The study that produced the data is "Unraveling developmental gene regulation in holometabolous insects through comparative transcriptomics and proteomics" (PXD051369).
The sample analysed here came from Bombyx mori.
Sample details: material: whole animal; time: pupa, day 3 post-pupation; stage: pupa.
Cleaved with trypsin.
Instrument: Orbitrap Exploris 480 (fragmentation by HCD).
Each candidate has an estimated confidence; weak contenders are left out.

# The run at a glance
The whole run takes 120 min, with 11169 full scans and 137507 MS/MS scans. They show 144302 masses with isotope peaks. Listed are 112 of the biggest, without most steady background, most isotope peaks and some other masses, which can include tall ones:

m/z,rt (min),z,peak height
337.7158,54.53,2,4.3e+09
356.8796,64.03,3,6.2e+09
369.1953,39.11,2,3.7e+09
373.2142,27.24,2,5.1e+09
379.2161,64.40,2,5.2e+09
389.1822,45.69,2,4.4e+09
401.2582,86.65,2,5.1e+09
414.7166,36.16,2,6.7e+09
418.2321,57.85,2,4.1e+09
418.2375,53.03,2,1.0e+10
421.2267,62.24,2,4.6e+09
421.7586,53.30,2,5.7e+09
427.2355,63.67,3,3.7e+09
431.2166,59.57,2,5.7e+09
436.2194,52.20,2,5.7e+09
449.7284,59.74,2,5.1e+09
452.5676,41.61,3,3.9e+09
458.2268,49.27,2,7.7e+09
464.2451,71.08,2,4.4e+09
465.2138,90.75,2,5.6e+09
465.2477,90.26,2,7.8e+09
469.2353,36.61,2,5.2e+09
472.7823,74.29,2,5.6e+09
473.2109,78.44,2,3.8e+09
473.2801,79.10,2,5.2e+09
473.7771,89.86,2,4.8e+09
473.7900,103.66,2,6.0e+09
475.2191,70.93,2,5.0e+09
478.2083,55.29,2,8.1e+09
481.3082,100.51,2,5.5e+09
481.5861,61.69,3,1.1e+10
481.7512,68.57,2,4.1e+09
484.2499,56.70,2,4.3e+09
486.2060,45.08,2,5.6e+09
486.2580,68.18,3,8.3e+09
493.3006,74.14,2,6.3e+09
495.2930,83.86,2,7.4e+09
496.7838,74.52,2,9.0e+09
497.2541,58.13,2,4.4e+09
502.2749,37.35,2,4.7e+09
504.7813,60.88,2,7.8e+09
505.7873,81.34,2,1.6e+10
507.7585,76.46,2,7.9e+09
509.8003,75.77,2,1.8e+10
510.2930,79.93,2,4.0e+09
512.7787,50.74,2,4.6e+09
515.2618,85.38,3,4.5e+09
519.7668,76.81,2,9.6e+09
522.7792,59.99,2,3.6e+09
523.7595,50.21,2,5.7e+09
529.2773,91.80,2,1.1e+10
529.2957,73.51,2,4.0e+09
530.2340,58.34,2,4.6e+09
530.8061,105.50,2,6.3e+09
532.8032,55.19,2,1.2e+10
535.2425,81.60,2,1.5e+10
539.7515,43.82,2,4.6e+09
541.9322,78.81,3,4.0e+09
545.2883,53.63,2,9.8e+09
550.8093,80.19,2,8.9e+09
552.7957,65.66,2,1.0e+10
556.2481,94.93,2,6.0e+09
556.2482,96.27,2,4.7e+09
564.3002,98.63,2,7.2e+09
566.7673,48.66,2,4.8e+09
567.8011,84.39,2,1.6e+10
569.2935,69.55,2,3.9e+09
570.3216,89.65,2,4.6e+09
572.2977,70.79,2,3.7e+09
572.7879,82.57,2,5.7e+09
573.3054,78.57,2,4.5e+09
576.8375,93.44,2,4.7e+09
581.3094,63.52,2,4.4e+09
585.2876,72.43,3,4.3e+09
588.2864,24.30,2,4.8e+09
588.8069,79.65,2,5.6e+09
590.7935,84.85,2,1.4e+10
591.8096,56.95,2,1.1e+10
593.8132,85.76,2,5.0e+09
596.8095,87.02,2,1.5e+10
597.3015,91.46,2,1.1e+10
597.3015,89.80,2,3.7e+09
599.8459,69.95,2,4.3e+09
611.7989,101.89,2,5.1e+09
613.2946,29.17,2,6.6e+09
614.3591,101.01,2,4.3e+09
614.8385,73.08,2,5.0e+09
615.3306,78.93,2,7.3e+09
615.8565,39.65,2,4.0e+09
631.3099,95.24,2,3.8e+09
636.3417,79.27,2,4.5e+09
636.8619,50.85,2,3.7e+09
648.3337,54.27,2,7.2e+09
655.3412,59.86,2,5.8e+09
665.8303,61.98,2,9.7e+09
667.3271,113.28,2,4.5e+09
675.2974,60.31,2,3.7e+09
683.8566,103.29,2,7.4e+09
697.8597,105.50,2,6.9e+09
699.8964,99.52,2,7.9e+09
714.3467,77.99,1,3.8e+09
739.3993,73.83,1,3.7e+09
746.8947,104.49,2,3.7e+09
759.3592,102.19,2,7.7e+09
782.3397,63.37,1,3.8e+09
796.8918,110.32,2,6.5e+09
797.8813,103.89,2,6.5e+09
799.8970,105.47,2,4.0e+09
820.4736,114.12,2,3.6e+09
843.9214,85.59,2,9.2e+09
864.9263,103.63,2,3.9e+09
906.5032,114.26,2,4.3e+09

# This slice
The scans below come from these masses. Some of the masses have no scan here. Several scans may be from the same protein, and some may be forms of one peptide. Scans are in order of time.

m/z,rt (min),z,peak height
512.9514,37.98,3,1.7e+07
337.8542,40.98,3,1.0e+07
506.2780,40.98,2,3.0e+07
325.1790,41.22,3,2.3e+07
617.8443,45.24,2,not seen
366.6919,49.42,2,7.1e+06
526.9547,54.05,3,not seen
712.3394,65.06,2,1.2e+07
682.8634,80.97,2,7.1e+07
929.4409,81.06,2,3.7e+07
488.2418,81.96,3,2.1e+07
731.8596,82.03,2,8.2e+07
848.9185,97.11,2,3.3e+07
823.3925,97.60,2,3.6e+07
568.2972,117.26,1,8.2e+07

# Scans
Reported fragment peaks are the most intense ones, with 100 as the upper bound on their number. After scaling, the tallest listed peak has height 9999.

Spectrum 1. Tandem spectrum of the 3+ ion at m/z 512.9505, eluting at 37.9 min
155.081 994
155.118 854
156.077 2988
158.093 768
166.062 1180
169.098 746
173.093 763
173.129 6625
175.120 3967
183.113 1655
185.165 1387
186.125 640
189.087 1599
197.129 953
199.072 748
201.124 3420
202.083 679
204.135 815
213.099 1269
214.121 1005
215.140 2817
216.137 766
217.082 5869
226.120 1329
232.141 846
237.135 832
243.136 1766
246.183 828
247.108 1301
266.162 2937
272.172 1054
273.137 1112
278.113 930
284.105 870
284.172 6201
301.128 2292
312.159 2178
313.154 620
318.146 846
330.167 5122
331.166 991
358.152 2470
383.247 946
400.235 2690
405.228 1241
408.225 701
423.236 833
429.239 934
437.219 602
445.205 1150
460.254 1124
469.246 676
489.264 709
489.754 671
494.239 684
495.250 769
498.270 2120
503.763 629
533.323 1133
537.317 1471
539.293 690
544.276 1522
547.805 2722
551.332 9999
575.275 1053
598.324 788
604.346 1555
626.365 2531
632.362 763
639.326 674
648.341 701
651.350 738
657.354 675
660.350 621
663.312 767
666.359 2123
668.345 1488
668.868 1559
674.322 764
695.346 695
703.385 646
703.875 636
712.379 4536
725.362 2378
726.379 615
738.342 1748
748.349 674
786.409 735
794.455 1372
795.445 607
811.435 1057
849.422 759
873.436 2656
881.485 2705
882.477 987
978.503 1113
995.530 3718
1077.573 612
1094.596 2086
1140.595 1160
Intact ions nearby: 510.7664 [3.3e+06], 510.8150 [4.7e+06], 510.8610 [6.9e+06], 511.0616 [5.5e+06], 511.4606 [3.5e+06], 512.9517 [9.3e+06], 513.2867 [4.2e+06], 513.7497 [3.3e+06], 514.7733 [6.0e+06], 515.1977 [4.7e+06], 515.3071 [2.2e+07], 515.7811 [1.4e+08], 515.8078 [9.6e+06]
Possible identities: {"LSEIVNSKDPAVHK": "very strong, 99%"}
Protein: long-chain-fatty-acid--CoA ligase (A0A8R2DND5)
Assignments: 169.098 int. PA, 173.129 a2, 183.113 b2-18, 186.125 int. VN-28, 189.087 int. SE-28, 199.072 int. SE-18, 201.124 b2, 202.083 int. NS, 214.121 int. VN, 215.140 int. EI-28, 216.137 int. SK, 217.082 int. SE, 237.135 int. VH, 243.136 int. EI, 266.162 y2-18, 284.172 y2, 312.159 b3-18, 330.167 b3, 405.228 int. PAVH, 429.239 int. SEIV, 445.205 int. NSKD, 489.264 y9-18^2, 489.754 y9-17^2, 498.270 y9^2, 539.293 y10-17^2, 547.805 y10^2, 551.332 y5, 604.346 y11^2, 660.350 y12-17^2, 666.359 y6, 668.868 y12^2, 703.385 y13-18^2, 703.875 y13-17^2, 712.379 y13^2, 794.455 y7, 881.485 y8, 978.503 y9-17, 995.530 y9, 1077.573 y10-17, 1094.596 y10

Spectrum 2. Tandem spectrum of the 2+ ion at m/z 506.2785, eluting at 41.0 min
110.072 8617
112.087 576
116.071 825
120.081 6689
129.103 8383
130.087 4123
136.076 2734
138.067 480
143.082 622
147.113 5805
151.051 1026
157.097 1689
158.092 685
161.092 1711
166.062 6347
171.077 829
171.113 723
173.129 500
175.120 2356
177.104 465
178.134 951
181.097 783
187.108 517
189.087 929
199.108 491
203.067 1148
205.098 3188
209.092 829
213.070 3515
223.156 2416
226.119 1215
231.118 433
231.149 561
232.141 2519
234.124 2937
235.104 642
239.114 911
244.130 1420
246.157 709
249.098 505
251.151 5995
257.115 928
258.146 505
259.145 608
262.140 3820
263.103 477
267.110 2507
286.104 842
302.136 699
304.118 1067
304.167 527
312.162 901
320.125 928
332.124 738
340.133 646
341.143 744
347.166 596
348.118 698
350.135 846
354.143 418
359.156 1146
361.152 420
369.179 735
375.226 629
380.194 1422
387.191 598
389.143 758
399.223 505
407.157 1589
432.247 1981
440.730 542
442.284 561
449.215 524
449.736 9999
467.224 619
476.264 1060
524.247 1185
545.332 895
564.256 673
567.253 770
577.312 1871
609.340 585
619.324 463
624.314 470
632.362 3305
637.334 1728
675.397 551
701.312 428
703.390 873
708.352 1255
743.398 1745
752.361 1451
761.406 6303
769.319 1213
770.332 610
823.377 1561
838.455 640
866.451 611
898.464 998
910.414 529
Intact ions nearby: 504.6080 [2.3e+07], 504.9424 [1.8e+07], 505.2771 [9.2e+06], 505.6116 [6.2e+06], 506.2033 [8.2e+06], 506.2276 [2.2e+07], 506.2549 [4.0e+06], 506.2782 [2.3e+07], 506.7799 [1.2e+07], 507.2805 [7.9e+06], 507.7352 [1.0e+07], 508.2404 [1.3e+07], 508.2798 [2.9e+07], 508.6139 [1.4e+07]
Possible identities: {"IHESLGLDK": "very strong, 99%"}
Protein: long-chain-fatty-acid--CoA ligase (A0A8R2DND5)
Assignments: 110.072 immonium H, 129.103 y1-18, 130.087 y1-17, 147.113 y1, 223.156 a2, 244.130 y2-18, 251.151 b2, 258.146 int. SLG, 262.140 y2, 354.143 int. HES, 375.226 y3, 380.194 b3, 387.191 int. ESLG, 399.223 int. LGLD, 432.247 y4, 440.730 y8-18^2, 449.215 b4-18, 449.736 y8^2, 467.224 b4, 545.332 y5, 609.340 a6, 619.324 b6-18, 632.362 y6, 637.334 b6, 743.398 y7-18, 761.406 y7, 898.464 y8

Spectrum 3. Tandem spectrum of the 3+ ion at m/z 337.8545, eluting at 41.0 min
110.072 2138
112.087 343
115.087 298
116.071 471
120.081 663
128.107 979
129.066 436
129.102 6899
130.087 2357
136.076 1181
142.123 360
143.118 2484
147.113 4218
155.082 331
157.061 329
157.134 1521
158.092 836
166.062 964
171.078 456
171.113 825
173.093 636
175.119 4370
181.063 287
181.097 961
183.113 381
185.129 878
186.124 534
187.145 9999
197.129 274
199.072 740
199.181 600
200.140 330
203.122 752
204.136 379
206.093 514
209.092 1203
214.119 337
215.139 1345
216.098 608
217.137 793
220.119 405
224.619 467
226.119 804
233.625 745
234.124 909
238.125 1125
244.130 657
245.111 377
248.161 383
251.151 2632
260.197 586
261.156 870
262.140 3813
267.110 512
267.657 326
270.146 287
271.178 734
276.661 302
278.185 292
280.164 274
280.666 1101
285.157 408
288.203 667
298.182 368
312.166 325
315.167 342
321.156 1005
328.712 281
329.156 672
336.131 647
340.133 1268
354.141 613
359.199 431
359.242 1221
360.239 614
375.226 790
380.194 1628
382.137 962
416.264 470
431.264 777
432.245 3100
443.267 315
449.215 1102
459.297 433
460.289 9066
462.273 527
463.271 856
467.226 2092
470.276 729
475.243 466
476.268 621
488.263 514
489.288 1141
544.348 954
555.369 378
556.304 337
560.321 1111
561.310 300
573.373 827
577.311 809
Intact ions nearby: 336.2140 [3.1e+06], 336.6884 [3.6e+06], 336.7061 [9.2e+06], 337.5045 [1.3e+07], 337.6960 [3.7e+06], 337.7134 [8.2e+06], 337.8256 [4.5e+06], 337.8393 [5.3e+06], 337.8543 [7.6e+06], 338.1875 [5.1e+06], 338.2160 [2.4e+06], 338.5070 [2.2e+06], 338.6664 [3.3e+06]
The same neutral mass as scan 2, in a different charge state and at about the same time. Recurring here: scan 2's b2, b3, b4, y1, y2, y3 and y4.
Possible identities: {"IHESLGLDK": "very strong, 99%"}
Protein: long-chain-fatty-acid--CoA ligase (A0A8R2DND5)
Assignments: 110.072 immonium H, 129.102 y1-18, 130.087 y1-17, 147.113 y1, 244.130 y2-18, 245.111 y2-17, 251.151 b2, 262.140 y2, 336.131 int. HES-18, 354.141 int. HES, 375.226 y3, 380.194 b3, 432.245 y4, 449.215 b4-18, 467.226 b4

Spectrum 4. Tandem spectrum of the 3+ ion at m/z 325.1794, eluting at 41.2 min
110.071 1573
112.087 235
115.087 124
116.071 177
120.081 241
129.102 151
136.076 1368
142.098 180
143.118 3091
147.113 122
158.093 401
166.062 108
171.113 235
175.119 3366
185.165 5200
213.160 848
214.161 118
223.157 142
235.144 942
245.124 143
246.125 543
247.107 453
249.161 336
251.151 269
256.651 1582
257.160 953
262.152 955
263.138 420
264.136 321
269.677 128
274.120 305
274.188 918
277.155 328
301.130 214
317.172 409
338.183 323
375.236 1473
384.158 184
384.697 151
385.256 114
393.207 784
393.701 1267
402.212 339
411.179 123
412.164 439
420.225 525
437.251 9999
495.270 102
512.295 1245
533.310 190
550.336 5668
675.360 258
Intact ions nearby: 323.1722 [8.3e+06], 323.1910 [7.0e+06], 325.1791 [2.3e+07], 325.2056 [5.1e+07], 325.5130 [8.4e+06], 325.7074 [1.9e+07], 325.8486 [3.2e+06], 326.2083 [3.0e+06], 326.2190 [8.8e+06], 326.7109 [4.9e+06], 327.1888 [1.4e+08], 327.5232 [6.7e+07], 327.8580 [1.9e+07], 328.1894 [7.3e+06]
Possible identities: {"GLQYHLSR": "very strong, 99%"}
Protein: long-chain-fatty-acid--CoA ligase (A0A8R2DND5)
Assignments: 110.071 immonium H, 112.087 immonium R-17, 136.076 immonium Y, 143.118 a2, 158.093 y1-17, 171.113 b2, 175.119 y1, 245.124 y2-17, 256.651 y4^2, 262.152 y2, 338.183 y5^2, 375.236 y3, 393.207 y6-18^2, 393.701 y6-17^2, 402.212 y6^2, 495.270 y4-17, 512.295 y4, 675.360 y5

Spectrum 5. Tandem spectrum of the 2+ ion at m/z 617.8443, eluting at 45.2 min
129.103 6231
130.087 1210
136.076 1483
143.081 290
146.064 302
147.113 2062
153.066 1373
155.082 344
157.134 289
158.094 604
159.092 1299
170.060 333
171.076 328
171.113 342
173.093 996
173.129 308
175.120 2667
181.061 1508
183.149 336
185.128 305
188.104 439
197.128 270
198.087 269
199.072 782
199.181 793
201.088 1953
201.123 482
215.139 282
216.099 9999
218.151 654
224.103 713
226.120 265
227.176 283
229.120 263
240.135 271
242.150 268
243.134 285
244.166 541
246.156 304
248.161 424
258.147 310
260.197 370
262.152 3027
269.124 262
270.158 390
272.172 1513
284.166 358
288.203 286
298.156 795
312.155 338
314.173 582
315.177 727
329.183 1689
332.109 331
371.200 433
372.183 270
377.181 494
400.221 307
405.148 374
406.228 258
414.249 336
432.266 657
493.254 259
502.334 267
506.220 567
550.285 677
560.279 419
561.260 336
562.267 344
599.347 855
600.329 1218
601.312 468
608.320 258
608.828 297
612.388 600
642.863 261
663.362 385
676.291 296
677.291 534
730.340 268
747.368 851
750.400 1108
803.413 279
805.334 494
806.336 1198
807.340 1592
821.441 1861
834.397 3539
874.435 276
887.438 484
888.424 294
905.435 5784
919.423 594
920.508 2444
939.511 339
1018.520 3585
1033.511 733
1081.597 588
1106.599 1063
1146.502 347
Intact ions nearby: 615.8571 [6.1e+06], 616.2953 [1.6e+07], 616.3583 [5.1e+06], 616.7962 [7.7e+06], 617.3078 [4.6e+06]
Possible identities: {"KWVASLGSSATK": "very strong, 99%"}
Protein: long-chain-fatty-acid--CoA ligase (A0A8R2DND5)
Assignments: 129.103 y1-18, 130.087 y1-17, 147.113 y1, 159.092 immonium W, 248.161 y2, 298.156 b2-17, 315.177 b2, 406.228 y4, 414.249 b3, 493.254 y5, 550.285 y6, 608.828 parent-18^2, 663.362 y7, 750.400 y8, 803.413 y9-18, 821.441 y9, 920.508 y10, 1106.599 y11
Further peaks fit a co-eluting peptide: SQIASQLEDSR, charge 2, m/z 617.31; its peaks: 175.120 y1, 216.099 b2, 262.152 y2, 329.183 b3, 377.181 y3, 400.221 b4, 506.220 y4, 747.368 y6, 834.397 y7, 905.435 y8, 1018.520 y9

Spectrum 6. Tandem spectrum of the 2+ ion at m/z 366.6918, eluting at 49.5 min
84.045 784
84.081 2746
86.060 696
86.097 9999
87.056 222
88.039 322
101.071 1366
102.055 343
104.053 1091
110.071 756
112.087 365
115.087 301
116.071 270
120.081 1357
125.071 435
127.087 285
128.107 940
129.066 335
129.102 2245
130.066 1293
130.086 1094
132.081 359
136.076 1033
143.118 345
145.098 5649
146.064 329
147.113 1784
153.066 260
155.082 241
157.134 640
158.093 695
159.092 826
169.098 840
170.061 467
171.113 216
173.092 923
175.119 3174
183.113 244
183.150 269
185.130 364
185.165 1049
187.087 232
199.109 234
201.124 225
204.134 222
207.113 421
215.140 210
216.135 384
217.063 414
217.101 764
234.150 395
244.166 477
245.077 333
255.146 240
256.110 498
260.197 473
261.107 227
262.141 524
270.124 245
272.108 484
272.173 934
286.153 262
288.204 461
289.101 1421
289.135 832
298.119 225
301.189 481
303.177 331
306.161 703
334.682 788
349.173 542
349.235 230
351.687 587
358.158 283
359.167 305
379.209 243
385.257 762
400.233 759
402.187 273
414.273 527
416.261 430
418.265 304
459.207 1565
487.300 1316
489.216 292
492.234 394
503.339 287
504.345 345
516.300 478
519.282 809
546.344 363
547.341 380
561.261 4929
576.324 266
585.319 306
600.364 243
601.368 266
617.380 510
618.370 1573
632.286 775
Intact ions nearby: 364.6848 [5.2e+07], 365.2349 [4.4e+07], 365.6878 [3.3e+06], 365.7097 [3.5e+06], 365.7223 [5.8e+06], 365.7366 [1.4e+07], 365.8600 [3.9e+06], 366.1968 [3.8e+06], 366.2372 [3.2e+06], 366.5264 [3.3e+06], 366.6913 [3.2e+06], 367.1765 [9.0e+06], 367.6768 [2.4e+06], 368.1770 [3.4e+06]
Possible identities: no confident match

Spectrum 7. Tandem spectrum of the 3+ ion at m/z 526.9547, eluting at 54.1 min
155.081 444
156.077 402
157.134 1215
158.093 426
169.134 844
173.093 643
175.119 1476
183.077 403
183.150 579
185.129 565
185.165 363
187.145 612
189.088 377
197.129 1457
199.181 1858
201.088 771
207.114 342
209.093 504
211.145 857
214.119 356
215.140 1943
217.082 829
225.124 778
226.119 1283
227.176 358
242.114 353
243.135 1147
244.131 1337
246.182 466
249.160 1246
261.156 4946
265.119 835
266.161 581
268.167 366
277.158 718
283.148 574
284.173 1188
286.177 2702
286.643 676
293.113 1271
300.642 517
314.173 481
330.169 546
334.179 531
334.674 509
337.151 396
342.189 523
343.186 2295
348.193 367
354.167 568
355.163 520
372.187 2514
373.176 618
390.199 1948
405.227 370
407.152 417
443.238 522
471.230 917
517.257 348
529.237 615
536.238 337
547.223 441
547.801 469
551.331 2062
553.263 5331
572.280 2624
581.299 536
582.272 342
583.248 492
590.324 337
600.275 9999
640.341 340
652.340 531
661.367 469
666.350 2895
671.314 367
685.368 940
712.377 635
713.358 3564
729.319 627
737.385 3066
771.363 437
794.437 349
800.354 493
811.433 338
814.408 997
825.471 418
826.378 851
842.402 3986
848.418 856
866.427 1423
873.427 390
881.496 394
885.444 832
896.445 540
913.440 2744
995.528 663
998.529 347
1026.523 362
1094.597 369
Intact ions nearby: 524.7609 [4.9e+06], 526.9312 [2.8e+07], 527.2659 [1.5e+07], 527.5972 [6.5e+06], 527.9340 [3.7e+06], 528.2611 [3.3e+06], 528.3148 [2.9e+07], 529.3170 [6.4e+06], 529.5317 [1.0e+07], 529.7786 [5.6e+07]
Possible identities: {"(ac)-LSEIVNSKDPAVHK": "weak, 40%"}
Protein: long-chain-fatty-acid--CoA ligase (A0A8R2DND5), if the peptide is right
Assignments: 215.140 a2, 225.124 b2-18, 243.135 b2, 266.161 y2-18, 284.173 y2, 354.167 b3-18, 547.801 y10^2, 551.331 y5, 666.350 y6, 712.377 y13^2, 794.437 y7, 881.496 y8, 995.528 y9, 1094.597 y10

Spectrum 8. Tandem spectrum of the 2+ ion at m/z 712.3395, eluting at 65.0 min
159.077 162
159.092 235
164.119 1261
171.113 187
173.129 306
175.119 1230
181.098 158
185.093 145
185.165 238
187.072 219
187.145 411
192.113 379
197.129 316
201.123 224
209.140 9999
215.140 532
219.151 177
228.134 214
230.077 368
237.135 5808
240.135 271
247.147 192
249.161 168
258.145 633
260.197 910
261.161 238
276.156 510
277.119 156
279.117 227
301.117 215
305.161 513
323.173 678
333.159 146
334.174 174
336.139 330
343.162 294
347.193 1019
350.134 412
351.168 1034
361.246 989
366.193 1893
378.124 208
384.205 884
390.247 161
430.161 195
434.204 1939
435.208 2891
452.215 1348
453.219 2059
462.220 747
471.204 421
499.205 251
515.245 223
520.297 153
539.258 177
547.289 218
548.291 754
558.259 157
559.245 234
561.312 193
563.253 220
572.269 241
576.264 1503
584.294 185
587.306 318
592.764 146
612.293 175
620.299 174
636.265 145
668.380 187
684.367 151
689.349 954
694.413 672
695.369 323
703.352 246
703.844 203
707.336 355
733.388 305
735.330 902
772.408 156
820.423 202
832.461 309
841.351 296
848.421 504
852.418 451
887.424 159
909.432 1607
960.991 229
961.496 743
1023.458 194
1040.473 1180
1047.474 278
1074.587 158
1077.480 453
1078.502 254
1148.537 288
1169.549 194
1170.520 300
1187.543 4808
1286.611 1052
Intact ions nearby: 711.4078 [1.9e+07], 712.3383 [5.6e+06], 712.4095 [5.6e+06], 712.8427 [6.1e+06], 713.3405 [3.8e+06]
Possible identities: {"HVFMGYLNDAEK": "very strong, 99%"}
Protein: long-chain-fatty-acid--CoA ligase (A0A8R2DND5)
Assignments: 159.077 int. DA-28, 187.072 int. DA, 209.140 a2, 219.151 int. VF-28, 228.134 int. LN, 230.077 int. ND, 237.135 b2, 247.147 int. VF, 258.145 y2-18, 276.156 y2, 279.117 int. FM, 301.117 int. NDA, 334.174 int. GYL, 336.139 int. FMG, 343.162 int. LND, 347.193 y3, 366.193 b3-18, 384.205 b3, 430.161 int. NDAE, 435.208 int. VFMG, 462.220 y4, 499.205 int. FMGY, 515.245 b4, 558.259 y5-18, 572.269 b5, 576.264 y5, 689.349 y6, 707.336 a6, 735.330 b6, 820.423 a7, 848.421 b7, 852.418 y7, 909.432 y8, 1023.458 y9-17, 1040.473 y9, 1077.480 b9, 1170.520 y10-17, 1187.543 y10, 1286.611 y11

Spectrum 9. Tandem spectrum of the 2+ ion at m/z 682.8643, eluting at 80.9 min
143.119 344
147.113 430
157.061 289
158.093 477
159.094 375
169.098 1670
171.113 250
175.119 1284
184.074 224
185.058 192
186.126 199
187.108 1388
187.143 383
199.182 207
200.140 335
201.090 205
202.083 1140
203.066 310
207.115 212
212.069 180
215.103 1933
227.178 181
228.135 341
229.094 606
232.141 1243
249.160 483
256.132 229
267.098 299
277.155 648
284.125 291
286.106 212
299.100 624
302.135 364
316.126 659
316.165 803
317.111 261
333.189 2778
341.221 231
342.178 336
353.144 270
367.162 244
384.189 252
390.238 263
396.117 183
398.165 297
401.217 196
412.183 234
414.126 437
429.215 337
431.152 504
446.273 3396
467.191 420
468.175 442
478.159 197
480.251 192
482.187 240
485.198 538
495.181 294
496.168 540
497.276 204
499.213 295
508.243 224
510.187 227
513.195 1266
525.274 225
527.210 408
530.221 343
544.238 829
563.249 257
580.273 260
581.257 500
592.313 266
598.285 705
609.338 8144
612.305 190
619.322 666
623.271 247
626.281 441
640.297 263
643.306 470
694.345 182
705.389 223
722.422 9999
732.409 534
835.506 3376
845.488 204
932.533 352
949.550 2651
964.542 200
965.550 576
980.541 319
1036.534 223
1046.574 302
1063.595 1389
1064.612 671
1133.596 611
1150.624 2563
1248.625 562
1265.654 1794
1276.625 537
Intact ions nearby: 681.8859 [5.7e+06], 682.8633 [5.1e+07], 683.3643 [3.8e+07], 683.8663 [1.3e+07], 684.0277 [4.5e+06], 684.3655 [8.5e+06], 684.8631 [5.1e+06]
Possible identities: {"VDSNNLLYITGR": "very strong, 99%"}
Protein: long-chain-fatty-acid--CoA ligase (A0A8R2DND5)
Assignments: 158.093 y1-17, 175.119 y1, 184.074 int. SN-18, 185.058 int. DS-18, 187.108 a2, 199.182 int. LL-28, 200.140 int. NL-28, 202.083 int. SN, 203.066 int. DS, 215.103 b2, 227.178 int. LL, 228.135 int. NL, 229.094 int. NN, 232.141 y2, 249.160 int. LY-28, 277.155 int. LY, 284.125 b3-18, 299.100 int. DSN-18, 302.135 b3, 316.126 int. SNN, 316.165 y3-17, 317.111 int. DSN, 333.189 y3, 341.221 int. NLL, 342.178 int. NNL, 390.238 int. LLY, 398.165 b4-18, 431.152 int. DSNN, 446.273 y4, 513.195 b5-17, 530.221 b5, 592.313 y5-17, 609.338 y5, 626.281 b6-17, 643.306 b6, 705.389 y6-17, 722.422 y6, 835.506 y7, 949.550 y8, 1046.574 y9-17, 1063.595 y9, 1133.596 b10, 1150.624 y10, 1248.625 y11-17, 1265.654 y11

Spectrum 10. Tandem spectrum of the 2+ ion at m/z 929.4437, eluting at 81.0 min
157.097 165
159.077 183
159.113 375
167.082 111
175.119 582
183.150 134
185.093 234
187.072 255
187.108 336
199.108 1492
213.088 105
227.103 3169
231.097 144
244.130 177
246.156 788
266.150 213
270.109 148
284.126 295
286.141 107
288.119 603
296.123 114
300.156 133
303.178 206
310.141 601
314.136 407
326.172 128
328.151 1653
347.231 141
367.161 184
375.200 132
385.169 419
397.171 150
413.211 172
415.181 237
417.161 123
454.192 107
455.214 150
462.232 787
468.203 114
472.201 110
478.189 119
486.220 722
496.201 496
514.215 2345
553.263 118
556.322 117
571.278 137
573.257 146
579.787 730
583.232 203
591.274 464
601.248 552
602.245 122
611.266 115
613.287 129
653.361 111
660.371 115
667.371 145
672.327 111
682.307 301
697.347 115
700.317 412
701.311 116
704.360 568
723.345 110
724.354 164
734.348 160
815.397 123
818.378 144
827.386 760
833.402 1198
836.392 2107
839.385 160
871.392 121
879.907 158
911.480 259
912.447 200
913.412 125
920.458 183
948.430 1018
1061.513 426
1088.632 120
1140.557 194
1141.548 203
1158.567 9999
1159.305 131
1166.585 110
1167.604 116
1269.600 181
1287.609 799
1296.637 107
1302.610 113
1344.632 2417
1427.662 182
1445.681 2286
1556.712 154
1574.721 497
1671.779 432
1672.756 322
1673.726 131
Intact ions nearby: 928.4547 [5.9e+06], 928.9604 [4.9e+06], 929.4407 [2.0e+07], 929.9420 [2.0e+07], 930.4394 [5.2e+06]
Possible identities: {"VSPETGEPLDELESEAR": "very strong, 99%"}
Protein: long-chain-fatty-acid--CoA ligase (A0A8R2DND5)
Assignments: 157.097 int. SP-28, 159.077 int. TG, 159.113 a2, 167.082 int. SP-18, 175.119 y1, 185.093 int. SP, 187.072 int. GE, 187.108 b2, 199.108 int. PE-28, 213.088 int. ET-18, 227.103 int. PE, 231.097 int. ET, 246.156 y2, 266.150 b3-18, 270.109 int. ETG-18, 284.126 int. GEP, 288.119 int. ETG, 296.123 int. SPE-18, 310.141 int. PET-18, 314.136 int. SPE, 326.172 int. PLD, 328.151 int. PET, 375.200 y3, 415.181 int. SPET, 417.161 int. ETGE, 455.214 int. EPLD, 462.232 y4, 514.215 int. PETGE, 553.263 b6-18, 571.278 b6, 579.787 y10^2, 591.274 y5, 611.266 int. PETGEP, 682.307 b7-18, 697.347 int. PLDELE, 700.317 b7, 704.360 y6, 723.345 y13^2, 815.397 y7-18, 827.386 y15-18^2, 833.402 y7, 836.392 y15^2, 871.392 y16-17^2, 879.907 y16^2, 948.430 y8, 1061.513 y9, 1140.557 y10-18, 1141.548 y10-17, 1158.567 y10, 1269.600 y11-18, 1287.609 y11, 1344.632 y12, 1427.662 y13-18, 1445.681 y13, 1556.712 y14-18, 1574.721 y14, 1671.779 y15

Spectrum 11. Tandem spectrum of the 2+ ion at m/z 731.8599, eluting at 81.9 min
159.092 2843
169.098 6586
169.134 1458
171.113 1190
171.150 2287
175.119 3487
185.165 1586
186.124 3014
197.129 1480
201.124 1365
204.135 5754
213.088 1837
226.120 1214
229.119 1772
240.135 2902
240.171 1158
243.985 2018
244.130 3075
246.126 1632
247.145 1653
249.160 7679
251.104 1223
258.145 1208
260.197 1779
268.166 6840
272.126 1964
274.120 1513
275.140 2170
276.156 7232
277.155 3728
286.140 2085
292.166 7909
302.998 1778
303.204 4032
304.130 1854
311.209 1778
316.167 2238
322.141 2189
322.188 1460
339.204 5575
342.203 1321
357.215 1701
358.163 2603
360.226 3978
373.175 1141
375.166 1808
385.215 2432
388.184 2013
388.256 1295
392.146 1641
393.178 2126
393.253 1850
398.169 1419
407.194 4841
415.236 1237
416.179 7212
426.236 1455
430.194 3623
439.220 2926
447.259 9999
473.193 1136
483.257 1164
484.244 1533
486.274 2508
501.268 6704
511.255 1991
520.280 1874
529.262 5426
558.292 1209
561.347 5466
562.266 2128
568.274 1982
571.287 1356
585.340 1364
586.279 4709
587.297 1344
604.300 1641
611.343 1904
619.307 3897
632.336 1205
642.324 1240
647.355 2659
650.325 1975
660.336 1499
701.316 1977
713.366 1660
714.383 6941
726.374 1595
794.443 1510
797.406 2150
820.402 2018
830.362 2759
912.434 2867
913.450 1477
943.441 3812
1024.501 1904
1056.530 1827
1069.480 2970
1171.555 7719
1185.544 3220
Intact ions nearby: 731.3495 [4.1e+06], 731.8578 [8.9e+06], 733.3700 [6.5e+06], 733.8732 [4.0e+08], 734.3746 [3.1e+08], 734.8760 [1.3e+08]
Possible identities: {"YKDIIEDFYKE": "very strong, 99%"}
Protein: long-chain-fatty-acid--CoA ligase (A0A8R2DND5)
Assignments: 258.145 y2-18, 275.140 b2-17, 276.156 y2, 292.166 b2, 342.203 int. DII, 357.215 int. KDI, 358.163 int. IED, 392.146 int. EDF, 407.194 b3, 439.220 y3, 520.280 b4, 568.274 y4-18, 650.325 y10^2, 701.316 y5, 830.362 y6, 943.441 y7, 1024.501 b8, 1056.530 y8, 1171.555 y9

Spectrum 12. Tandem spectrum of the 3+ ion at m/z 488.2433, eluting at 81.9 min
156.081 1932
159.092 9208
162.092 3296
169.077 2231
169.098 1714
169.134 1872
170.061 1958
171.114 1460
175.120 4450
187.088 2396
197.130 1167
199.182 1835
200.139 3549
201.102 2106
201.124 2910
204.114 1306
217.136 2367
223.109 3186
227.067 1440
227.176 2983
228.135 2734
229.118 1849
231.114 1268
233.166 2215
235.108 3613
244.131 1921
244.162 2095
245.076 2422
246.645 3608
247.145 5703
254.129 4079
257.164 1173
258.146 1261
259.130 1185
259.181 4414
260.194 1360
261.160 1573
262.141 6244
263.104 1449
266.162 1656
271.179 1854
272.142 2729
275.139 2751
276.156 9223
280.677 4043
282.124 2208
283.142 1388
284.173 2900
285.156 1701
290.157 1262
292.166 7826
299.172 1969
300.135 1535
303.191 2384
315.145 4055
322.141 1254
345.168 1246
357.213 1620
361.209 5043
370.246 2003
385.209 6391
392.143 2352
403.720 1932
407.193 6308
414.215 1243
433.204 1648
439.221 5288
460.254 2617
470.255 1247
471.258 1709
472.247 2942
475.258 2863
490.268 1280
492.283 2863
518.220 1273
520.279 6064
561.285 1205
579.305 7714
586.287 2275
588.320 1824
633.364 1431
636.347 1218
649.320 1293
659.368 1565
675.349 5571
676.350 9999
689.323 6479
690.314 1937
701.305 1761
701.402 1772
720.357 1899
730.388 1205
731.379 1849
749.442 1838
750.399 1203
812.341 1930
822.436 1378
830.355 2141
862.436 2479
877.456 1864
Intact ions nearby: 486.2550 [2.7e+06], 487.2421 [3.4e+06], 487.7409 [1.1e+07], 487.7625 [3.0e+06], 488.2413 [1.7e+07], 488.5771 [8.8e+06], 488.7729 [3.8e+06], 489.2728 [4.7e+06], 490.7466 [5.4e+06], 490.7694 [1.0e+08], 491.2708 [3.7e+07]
The same neutral mass as scan 11, in a different charge state and at about the same time. The peaks in common include scan 11's b2, b3, b4, y2, y3, y5 and y6.
Possible identities: {"YKDIIEDFYKE": "very strong, 99%"}
Protein: long-chain-fatty-acid--CoA ligase (A0A8R2DND5)
Assignments: 258.146 y2-18, 259.130 y2-17, 275.139 b2-17, 276.156 y2, 292.166 b2, 407.193 b3, 439.221 y3, 492.283 a4, 520.279 b4, 586.287 y4, 633.364 b5, 649.320 b10-18^2, 701.305 y5, 812.341 y6-18, 830.355 y6

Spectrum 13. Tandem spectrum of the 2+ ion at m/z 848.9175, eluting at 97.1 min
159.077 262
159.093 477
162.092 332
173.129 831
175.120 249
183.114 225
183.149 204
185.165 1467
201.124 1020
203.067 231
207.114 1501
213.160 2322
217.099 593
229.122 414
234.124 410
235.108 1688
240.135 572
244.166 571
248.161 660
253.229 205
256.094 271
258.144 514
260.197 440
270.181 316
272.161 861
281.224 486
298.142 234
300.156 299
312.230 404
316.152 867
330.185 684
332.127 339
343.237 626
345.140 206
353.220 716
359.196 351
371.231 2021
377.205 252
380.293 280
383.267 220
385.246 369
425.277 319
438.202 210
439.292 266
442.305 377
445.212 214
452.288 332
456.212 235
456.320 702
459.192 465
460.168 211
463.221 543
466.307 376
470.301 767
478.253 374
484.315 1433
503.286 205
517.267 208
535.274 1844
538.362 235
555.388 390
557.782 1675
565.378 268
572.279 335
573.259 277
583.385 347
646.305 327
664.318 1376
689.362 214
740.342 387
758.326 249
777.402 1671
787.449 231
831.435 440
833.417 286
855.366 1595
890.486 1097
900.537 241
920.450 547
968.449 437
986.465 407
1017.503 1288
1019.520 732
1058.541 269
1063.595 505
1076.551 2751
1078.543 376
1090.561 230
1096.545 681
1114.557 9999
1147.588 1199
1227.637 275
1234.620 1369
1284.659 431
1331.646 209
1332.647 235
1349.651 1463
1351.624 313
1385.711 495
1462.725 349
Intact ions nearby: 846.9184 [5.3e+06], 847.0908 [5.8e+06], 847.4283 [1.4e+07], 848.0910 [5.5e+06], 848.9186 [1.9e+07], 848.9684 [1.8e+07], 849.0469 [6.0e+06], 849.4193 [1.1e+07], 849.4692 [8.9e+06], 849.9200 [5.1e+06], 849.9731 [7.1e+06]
Possible identities: {"FSLDSAGEILEGTETK": "very strong, 99%"}
Protein: long-chain-fatty-acid--CoA ligase (A0A8R2DND5)
Assignments: 207.114 a2, 217.099 b2-18, 235.108 b2, 248.161 y2, 298.142 int. SLD-18, 300.156 int. GEI, 316.152 int. SLD, 330.185 b3-18, 345.140 int. SAGE, 359.196 y3-18, 377.205 y3, 445.212 b4-18, 463.221 b4, 478.253 y4, 517.267 y5-18, 535.274 y5, 646.305 y6-18, 664.318 y6, 777.402 y7, 890.486 y8, 1058.541 y10-18, 1076.551 y10, 1147.588 y11, 1234.620 y12, 1331.646 y13-18, 1332.647 y13-18 M+1, 1349.651 y13, 1462.725 y14
Further peaks fit a co-eluting peptide: VLVTGLPPSGSWQDLK, charge 2, m/z 848.97; its peaks: 213.160 b2, 260.197 y2, 312.230 b3, 470.301 b5, 503.286 y4, 583.385 b6, 689.362 y5, 833.417 y7, 920.450 y8, 1017.503 y9, 1114.557 y10, 1227.637 y11, 1284.659 y12, 1385.711 y13

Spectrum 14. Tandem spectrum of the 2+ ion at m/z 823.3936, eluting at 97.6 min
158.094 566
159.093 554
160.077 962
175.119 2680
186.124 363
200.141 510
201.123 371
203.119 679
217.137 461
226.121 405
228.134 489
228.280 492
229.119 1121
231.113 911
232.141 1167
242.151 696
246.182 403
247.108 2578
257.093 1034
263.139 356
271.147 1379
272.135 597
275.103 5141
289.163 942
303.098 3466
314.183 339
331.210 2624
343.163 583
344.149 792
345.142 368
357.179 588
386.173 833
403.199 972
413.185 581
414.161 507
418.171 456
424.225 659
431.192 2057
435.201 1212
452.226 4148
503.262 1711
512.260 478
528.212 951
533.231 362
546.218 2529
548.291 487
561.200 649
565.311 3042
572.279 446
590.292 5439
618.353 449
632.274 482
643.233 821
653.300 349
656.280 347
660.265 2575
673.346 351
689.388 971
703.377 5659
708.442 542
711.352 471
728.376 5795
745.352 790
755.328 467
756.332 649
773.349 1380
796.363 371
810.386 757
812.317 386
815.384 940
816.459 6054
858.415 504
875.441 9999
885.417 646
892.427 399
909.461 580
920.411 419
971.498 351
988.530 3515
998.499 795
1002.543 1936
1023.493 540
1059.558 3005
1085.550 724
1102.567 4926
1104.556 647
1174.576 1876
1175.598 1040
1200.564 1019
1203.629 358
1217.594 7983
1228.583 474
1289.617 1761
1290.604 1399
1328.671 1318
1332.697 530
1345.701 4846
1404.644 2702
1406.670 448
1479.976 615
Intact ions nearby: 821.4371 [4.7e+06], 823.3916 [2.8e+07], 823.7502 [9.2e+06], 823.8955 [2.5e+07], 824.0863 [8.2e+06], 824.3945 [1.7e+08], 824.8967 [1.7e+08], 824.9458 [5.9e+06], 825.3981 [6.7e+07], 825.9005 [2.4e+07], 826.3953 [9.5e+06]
Possible identities: {"GAIDDDGWLLSGDVGR": "very strong, 99%"}
Protein: long-chain-fatty-acid--CoA ligase (A0A8R2DND5)
Assignments: 158.094 y1-17, 159.093 immonium W, 175.119 y1, 232.141 y2, 242.151 b3, 314.183 y3-17, 331.210 y3, 344.149 int. IDD, 357.179 b4, 503.262 y5, 572.279 y6-18, 590.292 y6, 703.377 y7, 812.317 b8-18, 816.459 y8, 1002.543 y9, 1059.558 y10, 1174.576 y11, 1200.564 b12, 1289.617 y12, 1404.644 y13
Further peaks fit a co-eluting peptide: LNHSPFNVNIEVDSNVASDAVVK, charge 3, m/z 823.42; its peaks: 228.134 b2, 246.182 y2, 452.226 b4, 689.388 y7, 909.461 b8, 1104.556 y11, 1203.629 y12

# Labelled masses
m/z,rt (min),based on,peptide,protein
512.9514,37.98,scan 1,LSEIVNSKDPAVHK,long-chain-fatty-acid--CoA ligase (A0A8R2DND5)
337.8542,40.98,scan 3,IHESLGLDK,long-chain-fatty-acid--CoA ligase (A0A8R2DND5)
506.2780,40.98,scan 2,IHESLGLDK,long-chain-fatty-acid--CoA ligase (A0A8R2DND5)
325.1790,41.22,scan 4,GLQYHLSR,long-chain-fatty-acid--CoA ligase (A0A8R2DND5)
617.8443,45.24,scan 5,KWVASLGSSATK,long-chain-fatty-acid--CoA ligase (A0A8R2DND5)
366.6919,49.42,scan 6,not assigned,-
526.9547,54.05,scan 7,(ac)-LSEIVNSKDPAVHK (only a guess),"long-chain-fatty-acid--CoA ligase (A0A8R2DND5), if the peptide is right"
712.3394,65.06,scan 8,HVFMGYLNDAEK,long-chain-fatty-acid--CoA ligase (A0A8R2DND5)
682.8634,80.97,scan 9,VDSNNLLYITGR,long-chain-fatty-acid--CoA ligase (A0A8R2DND5)
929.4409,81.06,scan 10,VSPETGEPLDELESEAR,long-chain-fatty-acid--CoA ligase (A0A8R2DND5)
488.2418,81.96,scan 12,YKDIIEDFYKE,long-chain-fatty-acid--CoA ligase (A0A8R2DND5)
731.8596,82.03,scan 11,YKDIIEDFYKE,long-chain-fatty-acid--CoA ligase (A0A8R2DND5)
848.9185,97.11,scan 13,FSLDSAGEILEGTETK,long-chain-fatty-acid--CoA ligase (A0A8R2DND5)
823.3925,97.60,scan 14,GAIDDDGWLLSGDVGR,long-chain-fatty-acid--CoA ligase (A0A8R2DND5)
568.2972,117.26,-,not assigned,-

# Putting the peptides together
- Scans 1, 2, 3, 4, 5, 8, 9, 10, 11, 12, 13 and 14: 10 peptides of long-chain-fatty-acid--CoA ligase (A0A8R2DND5). These scans cover residues 383-390, 434-442, 489-504, 523-534, 537-564, 616-658 and 710-720 of its 720 residues. Scan 7 may belong here too.